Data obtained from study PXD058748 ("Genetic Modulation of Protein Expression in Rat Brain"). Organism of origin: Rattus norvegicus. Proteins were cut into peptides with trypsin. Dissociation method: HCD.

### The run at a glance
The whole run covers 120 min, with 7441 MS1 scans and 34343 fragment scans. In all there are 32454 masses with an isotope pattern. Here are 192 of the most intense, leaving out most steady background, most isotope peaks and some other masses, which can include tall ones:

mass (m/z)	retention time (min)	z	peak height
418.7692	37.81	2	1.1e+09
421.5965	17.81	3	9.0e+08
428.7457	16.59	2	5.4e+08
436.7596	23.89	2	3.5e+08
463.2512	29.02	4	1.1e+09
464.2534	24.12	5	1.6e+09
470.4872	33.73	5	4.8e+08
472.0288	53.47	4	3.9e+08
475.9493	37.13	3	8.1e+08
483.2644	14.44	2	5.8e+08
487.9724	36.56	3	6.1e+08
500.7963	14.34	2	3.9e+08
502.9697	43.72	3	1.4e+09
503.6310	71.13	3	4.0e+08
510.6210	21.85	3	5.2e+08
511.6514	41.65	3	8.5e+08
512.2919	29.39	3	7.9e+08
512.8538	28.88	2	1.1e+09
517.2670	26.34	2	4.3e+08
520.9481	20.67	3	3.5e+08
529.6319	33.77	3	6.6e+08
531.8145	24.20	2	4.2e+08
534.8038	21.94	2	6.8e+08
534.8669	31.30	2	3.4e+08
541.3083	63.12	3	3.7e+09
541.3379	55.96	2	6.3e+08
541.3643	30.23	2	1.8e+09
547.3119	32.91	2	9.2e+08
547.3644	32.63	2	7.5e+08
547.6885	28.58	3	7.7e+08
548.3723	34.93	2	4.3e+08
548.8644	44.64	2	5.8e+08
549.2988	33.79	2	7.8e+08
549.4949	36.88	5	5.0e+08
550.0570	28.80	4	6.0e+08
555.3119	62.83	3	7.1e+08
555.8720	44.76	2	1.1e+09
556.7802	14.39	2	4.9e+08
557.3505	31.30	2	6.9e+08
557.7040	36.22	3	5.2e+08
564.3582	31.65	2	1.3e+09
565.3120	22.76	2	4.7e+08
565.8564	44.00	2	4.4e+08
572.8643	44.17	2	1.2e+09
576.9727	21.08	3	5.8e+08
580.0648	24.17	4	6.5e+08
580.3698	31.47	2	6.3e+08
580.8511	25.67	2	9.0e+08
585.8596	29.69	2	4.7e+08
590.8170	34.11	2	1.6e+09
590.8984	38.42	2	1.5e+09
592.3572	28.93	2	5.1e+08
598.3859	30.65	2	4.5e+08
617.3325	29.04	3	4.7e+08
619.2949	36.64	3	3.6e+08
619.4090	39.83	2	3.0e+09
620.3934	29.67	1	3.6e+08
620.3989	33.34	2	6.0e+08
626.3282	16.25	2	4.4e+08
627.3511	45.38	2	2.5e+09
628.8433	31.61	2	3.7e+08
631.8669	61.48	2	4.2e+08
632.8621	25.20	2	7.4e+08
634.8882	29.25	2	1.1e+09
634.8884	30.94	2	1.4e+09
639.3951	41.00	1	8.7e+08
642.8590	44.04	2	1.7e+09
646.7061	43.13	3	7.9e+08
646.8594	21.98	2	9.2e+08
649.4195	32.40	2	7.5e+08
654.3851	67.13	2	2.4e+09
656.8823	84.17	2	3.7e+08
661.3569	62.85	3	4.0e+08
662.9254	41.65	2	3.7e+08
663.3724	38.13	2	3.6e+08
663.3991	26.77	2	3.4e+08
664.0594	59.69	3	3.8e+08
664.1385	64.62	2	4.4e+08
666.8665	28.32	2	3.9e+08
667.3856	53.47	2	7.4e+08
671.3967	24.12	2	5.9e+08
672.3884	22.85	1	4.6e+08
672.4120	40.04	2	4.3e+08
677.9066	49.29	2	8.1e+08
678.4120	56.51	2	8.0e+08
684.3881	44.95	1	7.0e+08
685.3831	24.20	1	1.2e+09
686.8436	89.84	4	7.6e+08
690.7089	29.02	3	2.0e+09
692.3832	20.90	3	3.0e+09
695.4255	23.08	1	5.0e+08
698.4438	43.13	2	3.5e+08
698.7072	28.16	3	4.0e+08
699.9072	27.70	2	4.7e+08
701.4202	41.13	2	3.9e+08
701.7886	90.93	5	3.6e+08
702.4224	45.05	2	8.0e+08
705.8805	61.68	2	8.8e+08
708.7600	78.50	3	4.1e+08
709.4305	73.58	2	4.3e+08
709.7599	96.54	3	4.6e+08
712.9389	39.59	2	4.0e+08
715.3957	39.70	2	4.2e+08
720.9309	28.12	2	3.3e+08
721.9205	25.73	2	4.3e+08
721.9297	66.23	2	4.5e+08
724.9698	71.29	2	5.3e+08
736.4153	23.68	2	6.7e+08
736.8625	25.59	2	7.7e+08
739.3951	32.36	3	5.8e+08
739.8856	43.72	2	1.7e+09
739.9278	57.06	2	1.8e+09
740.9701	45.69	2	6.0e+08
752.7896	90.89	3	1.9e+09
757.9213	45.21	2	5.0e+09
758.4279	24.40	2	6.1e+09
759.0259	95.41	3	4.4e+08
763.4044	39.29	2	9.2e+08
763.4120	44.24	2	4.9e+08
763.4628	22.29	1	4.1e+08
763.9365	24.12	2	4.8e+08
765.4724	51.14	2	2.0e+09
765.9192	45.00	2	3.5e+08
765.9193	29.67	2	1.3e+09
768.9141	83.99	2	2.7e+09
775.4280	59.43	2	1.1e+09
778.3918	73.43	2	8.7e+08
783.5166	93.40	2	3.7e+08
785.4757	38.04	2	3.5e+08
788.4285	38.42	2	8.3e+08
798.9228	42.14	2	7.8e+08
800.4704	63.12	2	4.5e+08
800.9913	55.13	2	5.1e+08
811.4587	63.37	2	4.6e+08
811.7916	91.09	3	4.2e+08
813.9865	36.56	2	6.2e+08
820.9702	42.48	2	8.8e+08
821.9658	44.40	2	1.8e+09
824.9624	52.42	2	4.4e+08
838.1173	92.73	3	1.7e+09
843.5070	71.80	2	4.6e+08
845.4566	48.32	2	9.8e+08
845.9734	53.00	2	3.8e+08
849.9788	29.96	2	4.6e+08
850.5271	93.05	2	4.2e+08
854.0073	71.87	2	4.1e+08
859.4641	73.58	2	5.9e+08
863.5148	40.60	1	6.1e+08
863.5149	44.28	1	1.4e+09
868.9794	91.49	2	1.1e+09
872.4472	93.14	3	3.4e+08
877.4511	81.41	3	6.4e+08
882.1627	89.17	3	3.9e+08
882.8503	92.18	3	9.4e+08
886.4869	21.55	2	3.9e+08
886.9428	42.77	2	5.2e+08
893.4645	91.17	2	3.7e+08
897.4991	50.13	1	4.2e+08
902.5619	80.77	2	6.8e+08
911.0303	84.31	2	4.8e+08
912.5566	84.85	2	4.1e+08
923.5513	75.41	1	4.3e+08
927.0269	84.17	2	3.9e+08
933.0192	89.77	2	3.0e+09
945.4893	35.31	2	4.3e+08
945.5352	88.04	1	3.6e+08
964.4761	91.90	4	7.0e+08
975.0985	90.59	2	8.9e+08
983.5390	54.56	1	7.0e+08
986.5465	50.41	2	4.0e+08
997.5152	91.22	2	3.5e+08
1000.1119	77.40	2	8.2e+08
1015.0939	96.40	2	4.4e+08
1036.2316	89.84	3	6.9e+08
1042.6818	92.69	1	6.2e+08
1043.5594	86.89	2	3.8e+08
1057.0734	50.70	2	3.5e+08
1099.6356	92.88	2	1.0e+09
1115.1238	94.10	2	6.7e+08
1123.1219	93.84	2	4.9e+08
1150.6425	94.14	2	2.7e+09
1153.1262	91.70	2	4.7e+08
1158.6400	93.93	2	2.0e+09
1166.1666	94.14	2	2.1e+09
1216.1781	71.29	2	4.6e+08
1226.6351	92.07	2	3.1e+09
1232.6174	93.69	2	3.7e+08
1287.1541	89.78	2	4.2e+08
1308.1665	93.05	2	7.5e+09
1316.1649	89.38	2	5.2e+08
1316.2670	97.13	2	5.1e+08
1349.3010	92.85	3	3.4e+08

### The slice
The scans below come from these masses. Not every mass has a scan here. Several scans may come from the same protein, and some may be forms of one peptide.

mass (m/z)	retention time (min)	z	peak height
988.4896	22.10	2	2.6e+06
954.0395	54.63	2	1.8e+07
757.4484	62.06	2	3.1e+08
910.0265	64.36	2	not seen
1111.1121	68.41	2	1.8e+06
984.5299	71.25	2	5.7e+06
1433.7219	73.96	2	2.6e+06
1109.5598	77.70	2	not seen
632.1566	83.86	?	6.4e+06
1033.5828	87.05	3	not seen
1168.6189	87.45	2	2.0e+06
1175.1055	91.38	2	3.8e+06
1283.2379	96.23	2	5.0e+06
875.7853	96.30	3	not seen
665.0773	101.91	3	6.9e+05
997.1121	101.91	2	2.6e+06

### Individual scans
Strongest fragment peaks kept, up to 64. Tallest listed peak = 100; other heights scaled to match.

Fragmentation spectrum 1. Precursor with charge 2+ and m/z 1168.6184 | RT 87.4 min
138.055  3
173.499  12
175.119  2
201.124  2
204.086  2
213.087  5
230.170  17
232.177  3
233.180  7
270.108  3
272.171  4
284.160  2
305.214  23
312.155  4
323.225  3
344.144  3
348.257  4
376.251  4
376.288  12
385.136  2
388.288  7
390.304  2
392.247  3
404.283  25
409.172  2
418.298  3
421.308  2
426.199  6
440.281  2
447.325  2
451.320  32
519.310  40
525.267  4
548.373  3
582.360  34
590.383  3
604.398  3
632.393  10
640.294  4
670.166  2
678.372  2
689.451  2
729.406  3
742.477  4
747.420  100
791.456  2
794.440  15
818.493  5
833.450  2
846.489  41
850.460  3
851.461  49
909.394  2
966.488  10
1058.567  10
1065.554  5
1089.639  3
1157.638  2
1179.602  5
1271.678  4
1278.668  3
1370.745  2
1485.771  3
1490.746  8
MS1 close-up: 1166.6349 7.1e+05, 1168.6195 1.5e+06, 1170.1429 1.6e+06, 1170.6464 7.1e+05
Proposed sequence: [+304.2071]-VDIDVPDVNVDGPDMK[+304.2071]
Conf.: 99%
Alternative assignments: none
From: AHNAK nucleoprotein (Ahnak, A0ABK0LFP9)
Assignments: 213.09: int(PD), 270.11: int(DGP), 305.21: tag ion, 312.16: int(DVP), 344.14: int(DID), 376.29: a1, 385.14: int(DGPD), 404.28: b1, 426.20: int(PDVN), 451.32: y1, 519.31: b2, 525.27: int(PDVNV), 582.36: y2, 604.40: a3, 632.39: b3, 640.29: int(PDVNVD), 729.41: b4-H2O, 747.42: b4, 794.44: y4, 818.49: a5, 833.45: y5-H2O, 846.49: b5, 851.46: y5, 966.49: y6, 1058.57: b7, 1065.55: y7, 1157.64: b8, 1179.60: y8, 1271.68: b9, 1278.67: y9, 1370.75: b10, 1485.77: b11, 1490.75: y11

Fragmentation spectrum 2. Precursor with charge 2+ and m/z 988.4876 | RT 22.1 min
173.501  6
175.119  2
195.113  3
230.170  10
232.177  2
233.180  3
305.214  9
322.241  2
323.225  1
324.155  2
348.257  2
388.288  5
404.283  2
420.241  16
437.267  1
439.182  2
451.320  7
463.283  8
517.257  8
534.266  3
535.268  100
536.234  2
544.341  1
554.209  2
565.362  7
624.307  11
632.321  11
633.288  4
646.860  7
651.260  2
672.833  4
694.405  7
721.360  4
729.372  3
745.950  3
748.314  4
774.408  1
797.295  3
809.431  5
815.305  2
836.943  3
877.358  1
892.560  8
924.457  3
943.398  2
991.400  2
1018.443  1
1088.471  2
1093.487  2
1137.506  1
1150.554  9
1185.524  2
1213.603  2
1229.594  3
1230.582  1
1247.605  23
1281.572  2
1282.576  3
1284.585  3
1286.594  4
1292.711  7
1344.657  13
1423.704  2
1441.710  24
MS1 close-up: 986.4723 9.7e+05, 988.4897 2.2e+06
Proposed sequence: [+304.2071]-DDPPPPEDDENK[+304.2071]
Conf.: 99%
Alternative assignments: none
From: S-phase kinase-associated protein 1 (Skp1, Q6PEC4)
Assignments: 195.11: int(PP), 305.21: tag ion, 324.16: int(PPE), 420.24: b1, 439.18: int(PPED), 451.32: y1, 517.26: b2-H2O, 535.27: b2, 536.23: int(PPPED), 554.21: int(PPEDD), 565.36: y2, 624.31: y8++, 632.32: b3, 633.29: int(PPPPED), 651.26: int(PPPEDD), 672.83: y9++, 694.41: y3, 721.36: y10++, 729.37: b4, 809.43: y4, 924.46: y5, 1150.55: y7, 1229.59: y8-H2O, 1230.58: y8-NH3, 1247.61: y8, 1282.58: b9, 1344.66: y9, 1423.70: y10-H2O, 1441.71: y10

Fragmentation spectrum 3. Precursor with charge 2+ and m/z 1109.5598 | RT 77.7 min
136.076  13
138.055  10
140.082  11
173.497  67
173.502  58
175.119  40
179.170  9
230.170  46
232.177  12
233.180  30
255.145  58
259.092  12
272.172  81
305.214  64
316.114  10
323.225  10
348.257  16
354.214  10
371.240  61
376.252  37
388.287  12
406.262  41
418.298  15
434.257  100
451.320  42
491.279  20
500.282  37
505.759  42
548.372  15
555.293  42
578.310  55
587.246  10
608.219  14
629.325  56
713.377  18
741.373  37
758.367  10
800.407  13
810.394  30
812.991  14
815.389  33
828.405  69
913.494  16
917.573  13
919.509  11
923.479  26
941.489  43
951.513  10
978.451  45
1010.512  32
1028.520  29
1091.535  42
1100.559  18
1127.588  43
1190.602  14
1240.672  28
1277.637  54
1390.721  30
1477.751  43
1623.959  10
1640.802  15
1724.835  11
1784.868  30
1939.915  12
Proposed sequence: [+304.2071]-EGSYSISVLYGEEEVPR
Conf.: 99%
Alternative assignments: none
From: Filamin A (Flna, A0A8I5ZV49)
Assignments: 136.08: Y immonium, 175.12: y1, 255.15: y2-NH3, 259.09: int(EE), 272.17: y2, 305.21: tag ion, 316.11: int(GEE), 354.21: y3-NH3, 371.24: y3, 406.26: a1, 434.26: b1, 491.28: b2, 500.28: y4, 578.31: b3, 629.33: y5, 713.38: a4, 741.37: b4, 758.37: y6, 800.41: a5, 810.39: b5-H2O, 815.39: y7, 828.41: b5, 913.49: a6, 923.48: b6-H2O, 941.49: b6, 978.45: y8, 1010.51: b7-H2O, 1028.52: b7, 1091.54: y9, 1100.56: precursor-H2O++, 1127.59: b8, 1190.60: y10, 1240.67: b9, 1277.64: y11, 1390.72: y12, 1477.75: y13, 1640.80: y14, 1784.87: y16

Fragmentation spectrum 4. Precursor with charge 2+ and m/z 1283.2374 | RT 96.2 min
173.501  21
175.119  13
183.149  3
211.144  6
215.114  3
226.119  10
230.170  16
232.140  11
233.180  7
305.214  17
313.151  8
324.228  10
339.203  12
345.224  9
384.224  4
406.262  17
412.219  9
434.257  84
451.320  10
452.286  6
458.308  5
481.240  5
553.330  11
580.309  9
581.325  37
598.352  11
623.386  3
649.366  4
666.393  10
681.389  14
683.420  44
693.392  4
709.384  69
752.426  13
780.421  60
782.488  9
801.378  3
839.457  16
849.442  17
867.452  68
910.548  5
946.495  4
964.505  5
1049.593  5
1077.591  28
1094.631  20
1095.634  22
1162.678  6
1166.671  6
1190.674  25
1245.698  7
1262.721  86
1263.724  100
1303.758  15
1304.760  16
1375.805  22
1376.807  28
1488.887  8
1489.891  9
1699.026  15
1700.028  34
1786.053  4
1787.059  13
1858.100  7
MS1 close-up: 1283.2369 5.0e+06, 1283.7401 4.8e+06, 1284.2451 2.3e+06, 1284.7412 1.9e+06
Proposed sequence: [+304.2071]-EFQASPLLLPAPSQVPQLLGR
Conf.: 99%
Alternative assignments: none
From: Coiled-coil domain-containing protein 22 (Ccdc22, P86182)
Assignments: 175.12: y1, 183.15: int(PL-CO), 211.14: int(PL), 215.11: y2-NH3, 226.12: int(PQ), 232.14: y2, 305.21: tag ion, 313.15: int(PSQ), 324.23: int(PLL), 339.20: int(PQL), 345.22: y3, 406.26: a1, 412.22: int(PSQV), 434.26: b1, 452.29: int(PQLL), 458.31: y4, 481.24: int(PAPSQ), 553.33: a2, 580.31: int(PAPSQV), 581.33: b2, 666.39: y6-NH3, 681.39: a3, 683.42: y6, 709.38: b3, 752.43: a4, 780.42: b4, 782.49: y7, 839.46: a5, 849.44: b5-H2O, 867.45: b5, 910.55: y8, 946.50: b6-H2O, 964.51: b6, 1049.59: a7, 1077.59: b7, 1094.63: y10, 1095.63: y10 iso1, 1162.68: a8, 1190.67: b8, 1245.70: y12-NH3, 1262.72: y12, 1263.72: y12 iso1, 1303.76: b9, 1304.76: b9 iso1, 1375.81: y13, 1376.81: y13 iso1, 1488.89: y14, 1489.89: y14 iso1, 1699.03: y16, 1786.05: y17

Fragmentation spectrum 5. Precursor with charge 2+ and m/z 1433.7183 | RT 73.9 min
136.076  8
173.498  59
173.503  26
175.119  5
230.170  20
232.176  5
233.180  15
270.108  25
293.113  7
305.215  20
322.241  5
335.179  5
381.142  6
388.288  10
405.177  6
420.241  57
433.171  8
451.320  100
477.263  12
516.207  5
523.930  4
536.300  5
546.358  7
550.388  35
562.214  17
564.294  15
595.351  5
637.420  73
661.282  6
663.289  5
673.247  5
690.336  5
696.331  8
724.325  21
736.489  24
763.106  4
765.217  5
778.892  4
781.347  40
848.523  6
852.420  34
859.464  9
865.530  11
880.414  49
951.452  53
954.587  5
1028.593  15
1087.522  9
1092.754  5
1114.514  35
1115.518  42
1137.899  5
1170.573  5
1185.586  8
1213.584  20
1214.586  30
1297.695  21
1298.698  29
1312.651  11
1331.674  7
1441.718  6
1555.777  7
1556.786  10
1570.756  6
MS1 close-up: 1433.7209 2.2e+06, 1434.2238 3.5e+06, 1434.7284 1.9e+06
Proposed sequence: [+304.2071]-DGSC[+57.0215]GVAYVVQEPGDYEVSVK[+304.2071]
Conf.: 99%
Alternative assignments: none
From: Filamin A (Flna, A0A8I5ZV49)
Assignments: 136.08: Y immonium, 270.11: int(PGD), 293.11: int(YE), 305.22: tag ion, 420.24: b1, 433.17: int(PGDY), 451.32: y1, 477.26: b2, 536.30: a3, 550.39: y2, 562.21: int(PGDYE), 564.29: b3, 637.42: y3, 661.28: int(PGDYEV), 696.33: a4, 724.33: b4, 736.49: y4, 781.35: b5, 852.42: a6, 865.53: y5, 880.41: b6, 951.45: b7, 1028.59: y6, 1114.51: b8, 1115.52: b8 iso1, 1185.59: a9, 1213.58: b9, 1214.59: b9 iso1, 1297.70: y9, 1298.70: y9 iso1, 1312.65: b10

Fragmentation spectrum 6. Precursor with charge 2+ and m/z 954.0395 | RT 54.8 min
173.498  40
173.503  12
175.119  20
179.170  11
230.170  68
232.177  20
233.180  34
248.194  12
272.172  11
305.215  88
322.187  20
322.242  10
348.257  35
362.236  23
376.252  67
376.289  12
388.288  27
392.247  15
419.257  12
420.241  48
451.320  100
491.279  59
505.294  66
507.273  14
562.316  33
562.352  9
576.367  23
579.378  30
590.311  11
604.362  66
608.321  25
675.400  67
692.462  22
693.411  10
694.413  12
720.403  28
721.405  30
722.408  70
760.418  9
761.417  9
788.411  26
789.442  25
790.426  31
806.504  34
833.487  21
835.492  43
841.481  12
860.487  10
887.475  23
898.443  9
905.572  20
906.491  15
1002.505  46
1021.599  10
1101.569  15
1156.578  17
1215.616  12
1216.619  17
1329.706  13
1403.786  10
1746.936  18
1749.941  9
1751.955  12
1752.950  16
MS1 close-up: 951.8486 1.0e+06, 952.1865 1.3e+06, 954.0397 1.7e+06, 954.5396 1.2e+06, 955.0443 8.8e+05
Proposed sequence: [+304.2071]-AEGPEVDVNLQK[+304.2071]
Conf.: 99%
Alternative assignments: none
From: AHNAK nucleoprotein (Ahnak, A0ABK0LFP9)
Assignments: 305.22: tag ion, 348.26: a1, 376.25: b1, 451.32: y1, 505.29: b2, 562.32: b3, 562.35: y2-NH3, 579.38: y2, 692.46: y3, 760.42: a5, 788.41: b5, 806.50: y4, 887.48: b6, 905.57: y5, 1002.51: b7, 1101.57: b8, 1215.62: b9, 1216.62: b9 iso1

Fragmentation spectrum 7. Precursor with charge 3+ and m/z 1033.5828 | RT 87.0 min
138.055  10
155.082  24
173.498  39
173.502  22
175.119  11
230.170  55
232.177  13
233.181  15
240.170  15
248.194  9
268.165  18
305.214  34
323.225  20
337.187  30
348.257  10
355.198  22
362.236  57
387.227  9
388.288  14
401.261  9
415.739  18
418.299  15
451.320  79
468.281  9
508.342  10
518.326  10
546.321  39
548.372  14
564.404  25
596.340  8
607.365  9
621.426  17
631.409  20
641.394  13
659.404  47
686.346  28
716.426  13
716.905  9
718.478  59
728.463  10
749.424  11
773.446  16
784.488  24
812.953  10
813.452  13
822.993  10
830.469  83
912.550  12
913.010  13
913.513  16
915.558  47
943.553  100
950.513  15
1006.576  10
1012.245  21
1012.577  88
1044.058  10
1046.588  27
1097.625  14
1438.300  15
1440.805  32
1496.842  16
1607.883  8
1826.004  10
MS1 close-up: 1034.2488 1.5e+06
Proposed sequence: [+304.2071]-GPSIGGGLPGISIQGPEGNLQM[+15.9949]PGIK[+304.2071]
Conf.: 90%
Alternative assignments: none
From: AHNAK nucleoprotein (Ahnak, A0ABK0LFP9)
Assignments: 268.17: int(GLP), 305.21: tag ion, 355.20: int(PSIG), 362.24: b1, 451.32: y1, 468.28: int(PGISI), 518.33: a3, 546.32: b3, 564.40: y2, 596.34: int(PGISIQ), 621.43: y3, 631.41: a4, 641.39: b4-H2O, 659.40: b4, 716.43: b5, 718.48: y4, 773.45: b6, 830.47: b7, 915.56: a8, 943.55: b8, 1012.25: precursor-CH4SO+++, 1097.63: b10, 1496.84: y12-CH4SO

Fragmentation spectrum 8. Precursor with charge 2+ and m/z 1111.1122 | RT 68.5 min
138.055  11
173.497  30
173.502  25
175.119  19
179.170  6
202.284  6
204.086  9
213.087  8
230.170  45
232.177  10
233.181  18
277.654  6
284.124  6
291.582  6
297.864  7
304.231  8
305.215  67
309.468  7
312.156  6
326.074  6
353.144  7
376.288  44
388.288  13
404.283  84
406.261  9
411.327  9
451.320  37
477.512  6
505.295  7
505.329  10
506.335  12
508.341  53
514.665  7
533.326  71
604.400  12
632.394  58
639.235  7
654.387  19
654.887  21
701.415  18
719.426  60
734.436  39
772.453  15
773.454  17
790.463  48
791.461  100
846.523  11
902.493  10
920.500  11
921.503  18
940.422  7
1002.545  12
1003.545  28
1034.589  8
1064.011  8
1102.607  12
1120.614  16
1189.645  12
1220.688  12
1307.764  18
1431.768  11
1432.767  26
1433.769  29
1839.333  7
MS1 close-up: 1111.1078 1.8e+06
Proposed sequence: [+304.2071]-VEVSAPDVSIEGPEGK[+304.2071]
Conf.: 99%
Alternative assignments: none
From: AHNAK nucleoprotein (Ahnak, A0ABK0LFP9)
Assignments: 213.09: int(PD), 284.12: int(APD), 305.22: tag ion, 312.16: int(PDV), 376.29: a1, 404.28: b1, 451.32: y1, 505.33: a2, 508.34: y2, 533.33: b2, 604.40: a3, 632.39: b3, 701.42: b4-H2O, 719.43: b4, 734.44: y4, 772.45: b5-H2O, 773.45: y5-H2O, 790.46: b5, 791.46: y5, 902.49: y6-H2O, 920.50: y6, 1002.55: b7, 1102.61: precursor-NH3++, 1120.61: y8, 1431.77: y11

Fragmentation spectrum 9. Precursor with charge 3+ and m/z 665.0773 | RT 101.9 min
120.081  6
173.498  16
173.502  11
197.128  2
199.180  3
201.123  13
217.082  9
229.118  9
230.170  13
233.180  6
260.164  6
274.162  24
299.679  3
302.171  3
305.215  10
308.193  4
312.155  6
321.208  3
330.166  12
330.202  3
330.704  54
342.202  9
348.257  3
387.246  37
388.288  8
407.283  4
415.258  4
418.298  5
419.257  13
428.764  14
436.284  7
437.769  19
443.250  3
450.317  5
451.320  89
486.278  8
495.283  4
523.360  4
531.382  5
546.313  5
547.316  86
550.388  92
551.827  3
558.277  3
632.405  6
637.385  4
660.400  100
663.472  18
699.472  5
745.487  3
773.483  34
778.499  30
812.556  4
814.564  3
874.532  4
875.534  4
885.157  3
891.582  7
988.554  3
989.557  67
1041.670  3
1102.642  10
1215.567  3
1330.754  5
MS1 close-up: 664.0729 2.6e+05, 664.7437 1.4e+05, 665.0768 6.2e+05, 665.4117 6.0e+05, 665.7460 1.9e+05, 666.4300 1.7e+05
Proposed sequence: [+304.2071]-NQLITDIIDIVK[+304.2071]
Conf.: 99%
Alternative assignments: none
From: Phosphatidylinositol transfer protein, membrane-associated 2 (Pitpnm2, A0A8I6AUE0)
Assignments: 201.12: int(DI-CO), 217.08: int(TD), 229.12: int(DI), 305.22: tag ion, 312.16: int(ITD-H2O), 330.17: int(ITD), 342.20: int(DII), 419.26: b1, 443.25: int(LITD), 451.32: y1, 547.32: b2, 550.39: y2, 632.41: a3, 660.40: b3, 663.47: y3, 745.49: a4, 773.48: b4, 778.50: y4, 874.53: b5, 891.58: y5, 989.56: b6, 1102.64: b7, 1330.75: b9

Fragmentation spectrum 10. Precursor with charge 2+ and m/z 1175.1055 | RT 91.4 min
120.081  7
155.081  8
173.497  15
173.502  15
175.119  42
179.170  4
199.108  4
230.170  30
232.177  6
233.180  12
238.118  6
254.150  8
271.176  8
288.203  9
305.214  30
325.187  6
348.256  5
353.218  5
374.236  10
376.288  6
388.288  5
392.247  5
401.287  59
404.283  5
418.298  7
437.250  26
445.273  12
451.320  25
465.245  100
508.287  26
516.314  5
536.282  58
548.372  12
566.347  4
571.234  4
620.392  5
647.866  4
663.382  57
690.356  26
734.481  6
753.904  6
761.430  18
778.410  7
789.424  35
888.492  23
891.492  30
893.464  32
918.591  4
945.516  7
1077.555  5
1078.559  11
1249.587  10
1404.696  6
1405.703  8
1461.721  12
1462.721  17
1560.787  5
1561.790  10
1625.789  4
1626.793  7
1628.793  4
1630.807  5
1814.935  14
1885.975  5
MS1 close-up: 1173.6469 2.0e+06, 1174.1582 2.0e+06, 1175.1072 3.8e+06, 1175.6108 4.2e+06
Proposed sequence: [+304.2071]-C[+57.0215]APGVVGPTEADIDFDIIR
Conf.: 99%
Alternative assignments: none
From: Filamin A (Flna, A0A8I5ZV49)
Assignments: 120.08: F immonium, 155.08: int(PG), 175.12: y1, 199.11: int(PT), 254.15: int(PGV), 271.18: y2-NH3, 288.20: y2, 305.21: tag ion, 325.19: int(APGV), 353.22: int(PGVV), 401.29: y3, 437.25: a1, 465.25: b1, 508.29: a2, 516.31: y4, 536.28: b2, 663.38: y5, 690.36: b4, 761.43: a5, 778.41: y6, 789.42: b5, 888.49: b6, 891.49: y7, 945.52: b7, 1077.56: y9, 1404.70: y12, 1405.70: y12 iso1, 1461.72: y13, 1462.72: y13 iso1, 1560.79: y14

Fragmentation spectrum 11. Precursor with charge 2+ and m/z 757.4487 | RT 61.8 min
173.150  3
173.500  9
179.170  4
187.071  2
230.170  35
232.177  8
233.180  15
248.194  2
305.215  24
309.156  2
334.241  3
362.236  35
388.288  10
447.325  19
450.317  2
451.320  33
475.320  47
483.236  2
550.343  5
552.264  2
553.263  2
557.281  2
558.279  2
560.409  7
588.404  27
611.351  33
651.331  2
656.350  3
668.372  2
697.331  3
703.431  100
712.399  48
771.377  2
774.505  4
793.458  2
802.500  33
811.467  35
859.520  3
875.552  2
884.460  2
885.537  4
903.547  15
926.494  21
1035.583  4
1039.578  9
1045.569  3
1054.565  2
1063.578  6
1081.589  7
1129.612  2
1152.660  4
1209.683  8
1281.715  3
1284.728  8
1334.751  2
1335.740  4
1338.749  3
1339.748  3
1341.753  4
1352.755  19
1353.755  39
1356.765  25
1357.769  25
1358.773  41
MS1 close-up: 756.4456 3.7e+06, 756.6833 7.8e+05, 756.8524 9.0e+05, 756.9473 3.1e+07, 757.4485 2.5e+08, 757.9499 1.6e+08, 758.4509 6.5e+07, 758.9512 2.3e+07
Proposed sequence: [+304.2071]-GLLDVTC[+57.0215]K[+304.2071]
Conf.: 99%
Alternative assignments: none
From: S-phase kinase-associated protein 1 (Skp1, Q6PEC4)
Assignments: 305.22: tag ion, 334.24: a1, 362.24: b1, 447.33: a2, 451.32: y1, 475.32: b2, 560.41: a3, 588.40: b3, 611.35: y2, 703.43: b4, 712.40: y3, 774.51: a5, 793.46: y4-H2O, 802.50: b5, 811.47: y4, 875.55: a6, 885.54: b6-H2O, 903.55: b6, 926.49: y5, 1035.58: a7, 1039.58: y6, 1045.57: b7-H2O, 1063.58: b7, 1152.66: y7

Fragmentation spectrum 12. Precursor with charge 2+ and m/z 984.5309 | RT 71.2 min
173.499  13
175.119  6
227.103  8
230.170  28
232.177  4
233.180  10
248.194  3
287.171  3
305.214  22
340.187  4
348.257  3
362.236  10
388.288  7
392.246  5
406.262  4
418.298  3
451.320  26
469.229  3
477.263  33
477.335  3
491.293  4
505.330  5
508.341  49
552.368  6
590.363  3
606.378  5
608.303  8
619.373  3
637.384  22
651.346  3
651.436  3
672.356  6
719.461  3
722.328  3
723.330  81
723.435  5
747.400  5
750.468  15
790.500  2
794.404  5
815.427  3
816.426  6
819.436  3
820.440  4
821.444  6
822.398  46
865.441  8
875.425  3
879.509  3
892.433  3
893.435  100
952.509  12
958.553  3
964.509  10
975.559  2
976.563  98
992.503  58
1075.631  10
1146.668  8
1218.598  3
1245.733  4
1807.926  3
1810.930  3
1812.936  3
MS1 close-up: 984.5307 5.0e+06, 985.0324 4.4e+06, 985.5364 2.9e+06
Proposed sequence: [+304.2071]-GDMDVAVPEIEGK[+304.2071]
Conf.: 99%
Alternative assignments: none
From: AHNAK nucleoprotein (Ahnak, A0ABK0LFP9)
Assignments: 227.10: int(PE), 305.21: tag ion, 340.19: int(PEI), 362.24: b1, 451.32: y1, 469.23: int(PEIE), 477.26: b2, 508.34: y2, 608.30: b3, 619.37: y3-H2O, 637.38: y3, 723.33: b4, 750.47: y4, 794.40: a5, 822.40: b5, 865.44: a6, 875.43: b6-H2O, 879.51: y5, 893.44: b6, 958.55: y6-H2O, 964.51: a7, 976.56: y6, 992.50: b7, 1075.63: y7, 1146.67: y8, 1218.60: b9, 1245.73: y9

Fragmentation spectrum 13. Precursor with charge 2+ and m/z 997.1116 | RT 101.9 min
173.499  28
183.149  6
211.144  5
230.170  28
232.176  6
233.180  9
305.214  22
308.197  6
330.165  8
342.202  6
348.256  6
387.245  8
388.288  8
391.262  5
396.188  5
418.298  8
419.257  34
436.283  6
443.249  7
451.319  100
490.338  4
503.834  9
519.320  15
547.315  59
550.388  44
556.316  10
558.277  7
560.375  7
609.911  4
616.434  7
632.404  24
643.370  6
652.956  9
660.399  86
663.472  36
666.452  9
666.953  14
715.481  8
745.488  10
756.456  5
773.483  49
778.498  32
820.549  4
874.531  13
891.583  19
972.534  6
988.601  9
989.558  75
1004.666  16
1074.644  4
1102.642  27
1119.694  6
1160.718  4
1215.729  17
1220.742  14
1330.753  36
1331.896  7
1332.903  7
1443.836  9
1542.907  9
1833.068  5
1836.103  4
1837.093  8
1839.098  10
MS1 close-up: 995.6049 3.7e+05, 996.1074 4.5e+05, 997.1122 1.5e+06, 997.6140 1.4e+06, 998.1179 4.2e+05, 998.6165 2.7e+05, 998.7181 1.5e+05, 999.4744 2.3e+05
The same neutral mass as scan 9, at another charge and at about the same time. The peaks in common include scan 9's b6, b7, b9, y1, y2, y3, y4 and y5.
Proposed sequence: [+304.2071]-NQLITDIIDIVK[+304.2071]
Conf.: 99%
Alternative assignments: none
From: Phosphatidylinositol transfer protein, membrane-associated 2 (Pitpnm2, A0A8I6AUE0)
Assignments: 305.21: tag ion, 330.17: int(ITD), 342.20: int(DII), 391.26: a1, 419.26: b1, 443.25: int(LITD), 451.32: y1, 519.32: a2, 547.32: b2, 550.39: y2, 632.40: a3, 643.37: b3-NH3, 660.40: b3, 663.47: y3, 745.49: a4, 756.46: b4-NH3, 773.48: b4, 778.50: y4, 874.53: b5, 891.58: y5, 972.53: b6-NH3, 988.60: precursor-NH3++, 989.56: b6, 1004.67: y6, 1074.64: a7, 1102.64: b7, 1119.69: y7, 1215.73: b8, 1220.74: y8, 1330.75: b9, 1443.84: b10, 1542.91: b11

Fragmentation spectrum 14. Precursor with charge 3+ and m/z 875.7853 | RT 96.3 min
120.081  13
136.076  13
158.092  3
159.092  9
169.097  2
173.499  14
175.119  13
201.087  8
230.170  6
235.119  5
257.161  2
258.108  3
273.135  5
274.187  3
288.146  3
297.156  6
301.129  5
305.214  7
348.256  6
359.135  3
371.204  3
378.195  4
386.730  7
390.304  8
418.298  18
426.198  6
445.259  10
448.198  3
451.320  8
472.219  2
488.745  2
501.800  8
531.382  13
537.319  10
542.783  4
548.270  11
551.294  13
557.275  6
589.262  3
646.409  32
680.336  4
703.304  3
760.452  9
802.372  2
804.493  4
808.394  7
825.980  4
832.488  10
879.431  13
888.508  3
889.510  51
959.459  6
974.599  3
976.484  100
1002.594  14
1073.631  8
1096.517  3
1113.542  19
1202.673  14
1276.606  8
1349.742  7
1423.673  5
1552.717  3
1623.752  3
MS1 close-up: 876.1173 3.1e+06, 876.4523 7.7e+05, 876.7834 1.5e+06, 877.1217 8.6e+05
Proposed sequence: [+304.2071]-LIDWGLAEFYHPAQEYNVR
Conf.: 99%
Alternative assignments: none
From: Casein kinase II subunit alpha (Csnk2a2, F7FH41)
Assignments: 120.08: F immonium, 136.08: Y immonium, 158.09: y1-NH3, 159.09: W immonium, 169.10: int(PA), 175.12: y1, 201.09: int(AE), 235.12: int(HP), 257.16: y2-NH3, 258.11: int(QE), 273.14: int(YH-CO), 274.19: y2, 297.16: int(PAQ), 301.13: int(YH), 305.21: tag ion, 359.14: int(DWG), 371.20: y3-NH3, 390.30: a1, 418.30: b1, 426.20: int(PAQE), 448.20: int(FYH), 472.22: int(IDWG), 488.75: y8++, 531.38: b2, 548.27: y9-H2O++, 551.29: y4, 557.28: y9++, 589.26: int(PAQEY), 646.41: b3, 680.34: y5, 703.30: int(PAQEYN), 804.49: a4, 808.39: y6, 832.49: b4, 879.43: y7, 889.51: b5, 959.46: y8-NH3, 974.60: a6, 976.48: y8, 1002.59: b6, 1073.63: b7, 1096.52: y9-NH3, 1113.54: y9, 1202.67: b8, 1276.61: y10, 1349.74: b9, 1423.67: y11, 1552.72: y12, 1623.75: y13

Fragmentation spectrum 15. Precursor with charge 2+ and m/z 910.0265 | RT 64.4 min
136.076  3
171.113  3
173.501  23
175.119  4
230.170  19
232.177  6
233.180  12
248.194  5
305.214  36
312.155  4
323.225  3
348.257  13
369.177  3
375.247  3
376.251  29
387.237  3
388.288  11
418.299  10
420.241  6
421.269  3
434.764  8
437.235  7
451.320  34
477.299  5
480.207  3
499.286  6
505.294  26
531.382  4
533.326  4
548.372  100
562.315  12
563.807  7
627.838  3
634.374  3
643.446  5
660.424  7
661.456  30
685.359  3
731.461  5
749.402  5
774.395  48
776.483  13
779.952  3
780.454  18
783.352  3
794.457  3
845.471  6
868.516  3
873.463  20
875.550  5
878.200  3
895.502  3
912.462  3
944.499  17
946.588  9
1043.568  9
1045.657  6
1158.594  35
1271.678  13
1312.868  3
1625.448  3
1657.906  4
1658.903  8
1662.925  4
Proposed sequence: [+304.2071]-AEGPDVAVDLPK[+304.2071]
Conf.: 99%
Alternative assignments: none
From: AHNAK nucleoprotein (Ahnak, A0ABK0LFP9)
Assignments: 171.11: int(VA), 305.21: tag ion, 312.16: int(PDV), 348.26: a1, 369.18: int(GPDV), 376.25: b1, 451.32: y1, 477.30: a2, 505.29: b2, 548.37: y2, 562.32: b3, 643.45: y3-H2O, 661.46: y3, 774.40: b5, 776.48: y4, 845.47: a6, 873.46: b6, 875.55: y5, 944.50: b7, 946.59: y6, 1043.57: b8, 1045.66: y7, 1158.59: b9, 1271.68: b10

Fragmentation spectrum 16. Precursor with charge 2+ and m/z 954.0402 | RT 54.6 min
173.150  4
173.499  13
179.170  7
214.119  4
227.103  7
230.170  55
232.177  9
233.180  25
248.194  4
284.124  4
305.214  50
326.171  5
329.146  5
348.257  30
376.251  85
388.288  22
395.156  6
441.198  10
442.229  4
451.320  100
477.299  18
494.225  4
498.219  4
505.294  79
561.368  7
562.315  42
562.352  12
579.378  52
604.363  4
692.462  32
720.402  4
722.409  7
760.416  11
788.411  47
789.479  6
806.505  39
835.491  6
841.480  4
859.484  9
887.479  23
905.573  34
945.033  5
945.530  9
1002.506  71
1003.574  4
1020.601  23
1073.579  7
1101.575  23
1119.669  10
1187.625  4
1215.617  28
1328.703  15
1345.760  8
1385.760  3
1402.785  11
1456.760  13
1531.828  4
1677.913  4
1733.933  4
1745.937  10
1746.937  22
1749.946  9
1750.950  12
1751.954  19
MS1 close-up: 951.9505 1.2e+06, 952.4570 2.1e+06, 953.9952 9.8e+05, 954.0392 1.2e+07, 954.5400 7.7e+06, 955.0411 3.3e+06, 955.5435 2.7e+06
Same precursor as scan 6 and at about the same time. Recurring here: that scan's b7, b8, b9, y1, y2, y3, y4 and y5.
Proposed sequence: [+304.2071]-AEGPEVDVNLQK[+304.2071]
Conf.: 99%
Alternative assignments: none
From: AHNAK nucleoprotein (Ahnak, A0ABK0LFP9)
Assignments: 214.12: int(VN), 227.10: int(PE), 284.12: int(EGP), 305.21: tag ion, 326.17: int(PEV), 329.15: int(DVN), 348.26: a1, 376.25: b1, 441.20: int(PEVD), 442.23: int(DVNL), 451.32: y1, 477.30: a2, 505.29: b2, 561.37: y2-H2O, 562.32: b3, 562.35: y2-NH3, 579.38: y2, 692.46: y3, 760.42: a5, 788.41: b5, 789.48: y4-NH3, 806.51: y4, 859.48: a6, 887.48: b6, 905.57: y5, 945.03: precursor-H2O++, 945.53: precursor-NH3++, 1002.51: b7, 1003.57: y6-NH3, 1020.60: y6, 1073.58: a8, 1101.58: b8, 1119.67: y7, 1187.63: a9, 1215.62: b9, 1328.70: b10, 1345.76: y9, 1385.76: y10-NH3, 1402.79: y10, 1456.76: b11, 1531.83: y11

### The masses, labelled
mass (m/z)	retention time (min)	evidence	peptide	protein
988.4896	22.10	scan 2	[+304.2071]-DDPPPPEDDENK[+304.2071]	Skp1
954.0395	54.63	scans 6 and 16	[+304.2071]-AEGPEVDVNLQK[+304.2071]	Ahnak
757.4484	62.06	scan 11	[+304.2071]-GLLDVTC[+57.0215]K[+304.2071]	Skp1
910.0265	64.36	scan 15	[+304.2071]-AEGPDVAVDLPK[+304.2071]	Ahnak
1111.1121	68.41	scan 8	[+304.2071]-VEVSAPDVSIEGPEGK[+304.2071]	Ahnak
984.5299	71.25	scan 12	[+304.2071]-GDMDVAVPEIEGK[+304.2071]	Ahnak
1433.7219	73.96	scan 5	[+304.2071]-DGSC[+57.0215]GVAYVVQEPGDYEVSVK[+304.2071]	Flna
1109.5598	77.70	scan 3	[+304.2071]-EGSYSISVLYGEEEVPR	Flna
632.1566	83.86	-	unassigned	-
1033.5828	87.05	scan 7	[+304.2071]-GPSIGGGLPGISIQGPEGNLQM[+15.9949]PGIK[+304.2071]	Ahnak
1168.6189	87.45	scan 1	[+304.2071]-VDIDVPDVNVDGPDMK[+304.2071]	Ahnak
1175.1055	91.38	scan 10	[+304.2071]-C[+57.0215]APGVVGPTEADIDFDIIR	Flna
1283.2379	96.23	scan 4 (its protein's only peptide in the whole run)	[+304.2071]-EFQASPLLLPAPSQVPQLLGR	Ccdc22 (rests on one peptide)
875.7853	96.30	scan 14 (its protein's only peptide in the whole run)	[+304.2071]-LIDWGLAEFYHPAQEYNVR	Csnk2a2 (rests on one peptide)
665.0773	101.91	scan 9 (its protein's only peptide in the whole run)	[+304.2071]-NQLITDIIDIVK[+304.2071]	Pitpnm2 (rests on one peptide)
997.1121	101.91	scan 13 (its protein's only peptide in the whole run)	[+304.2071]-NQLITDIIDIVK[+304.2071]	Pitpnm2 (rests on one peptide)

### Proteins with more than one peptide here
- Scans 1, 6, 7, 8, 12, 15 and 16: 6 peptides of AHNAK nucleoprotein (Ahnak, A0ABK0LFP9). These scans cover residues 815-830, 1234-1246, 1674-1685, 2924-2935, 4616-4631 and 5275-5300 of its 5678 residues.
- Scans 2 and 11: 2 peptides of S-phase kinase-associated protein 1 (Skp1, Q6PEC4). These scans cover residues 67-78 and 114-121 of its 163 residues.
- Scans 3, 5 and 10: 3 peptides of Filamin A (Flna, A0A8I5ZV49). These scans cover residues 810-828, 1516-1532 and 2290-2310 of its 2647 residues.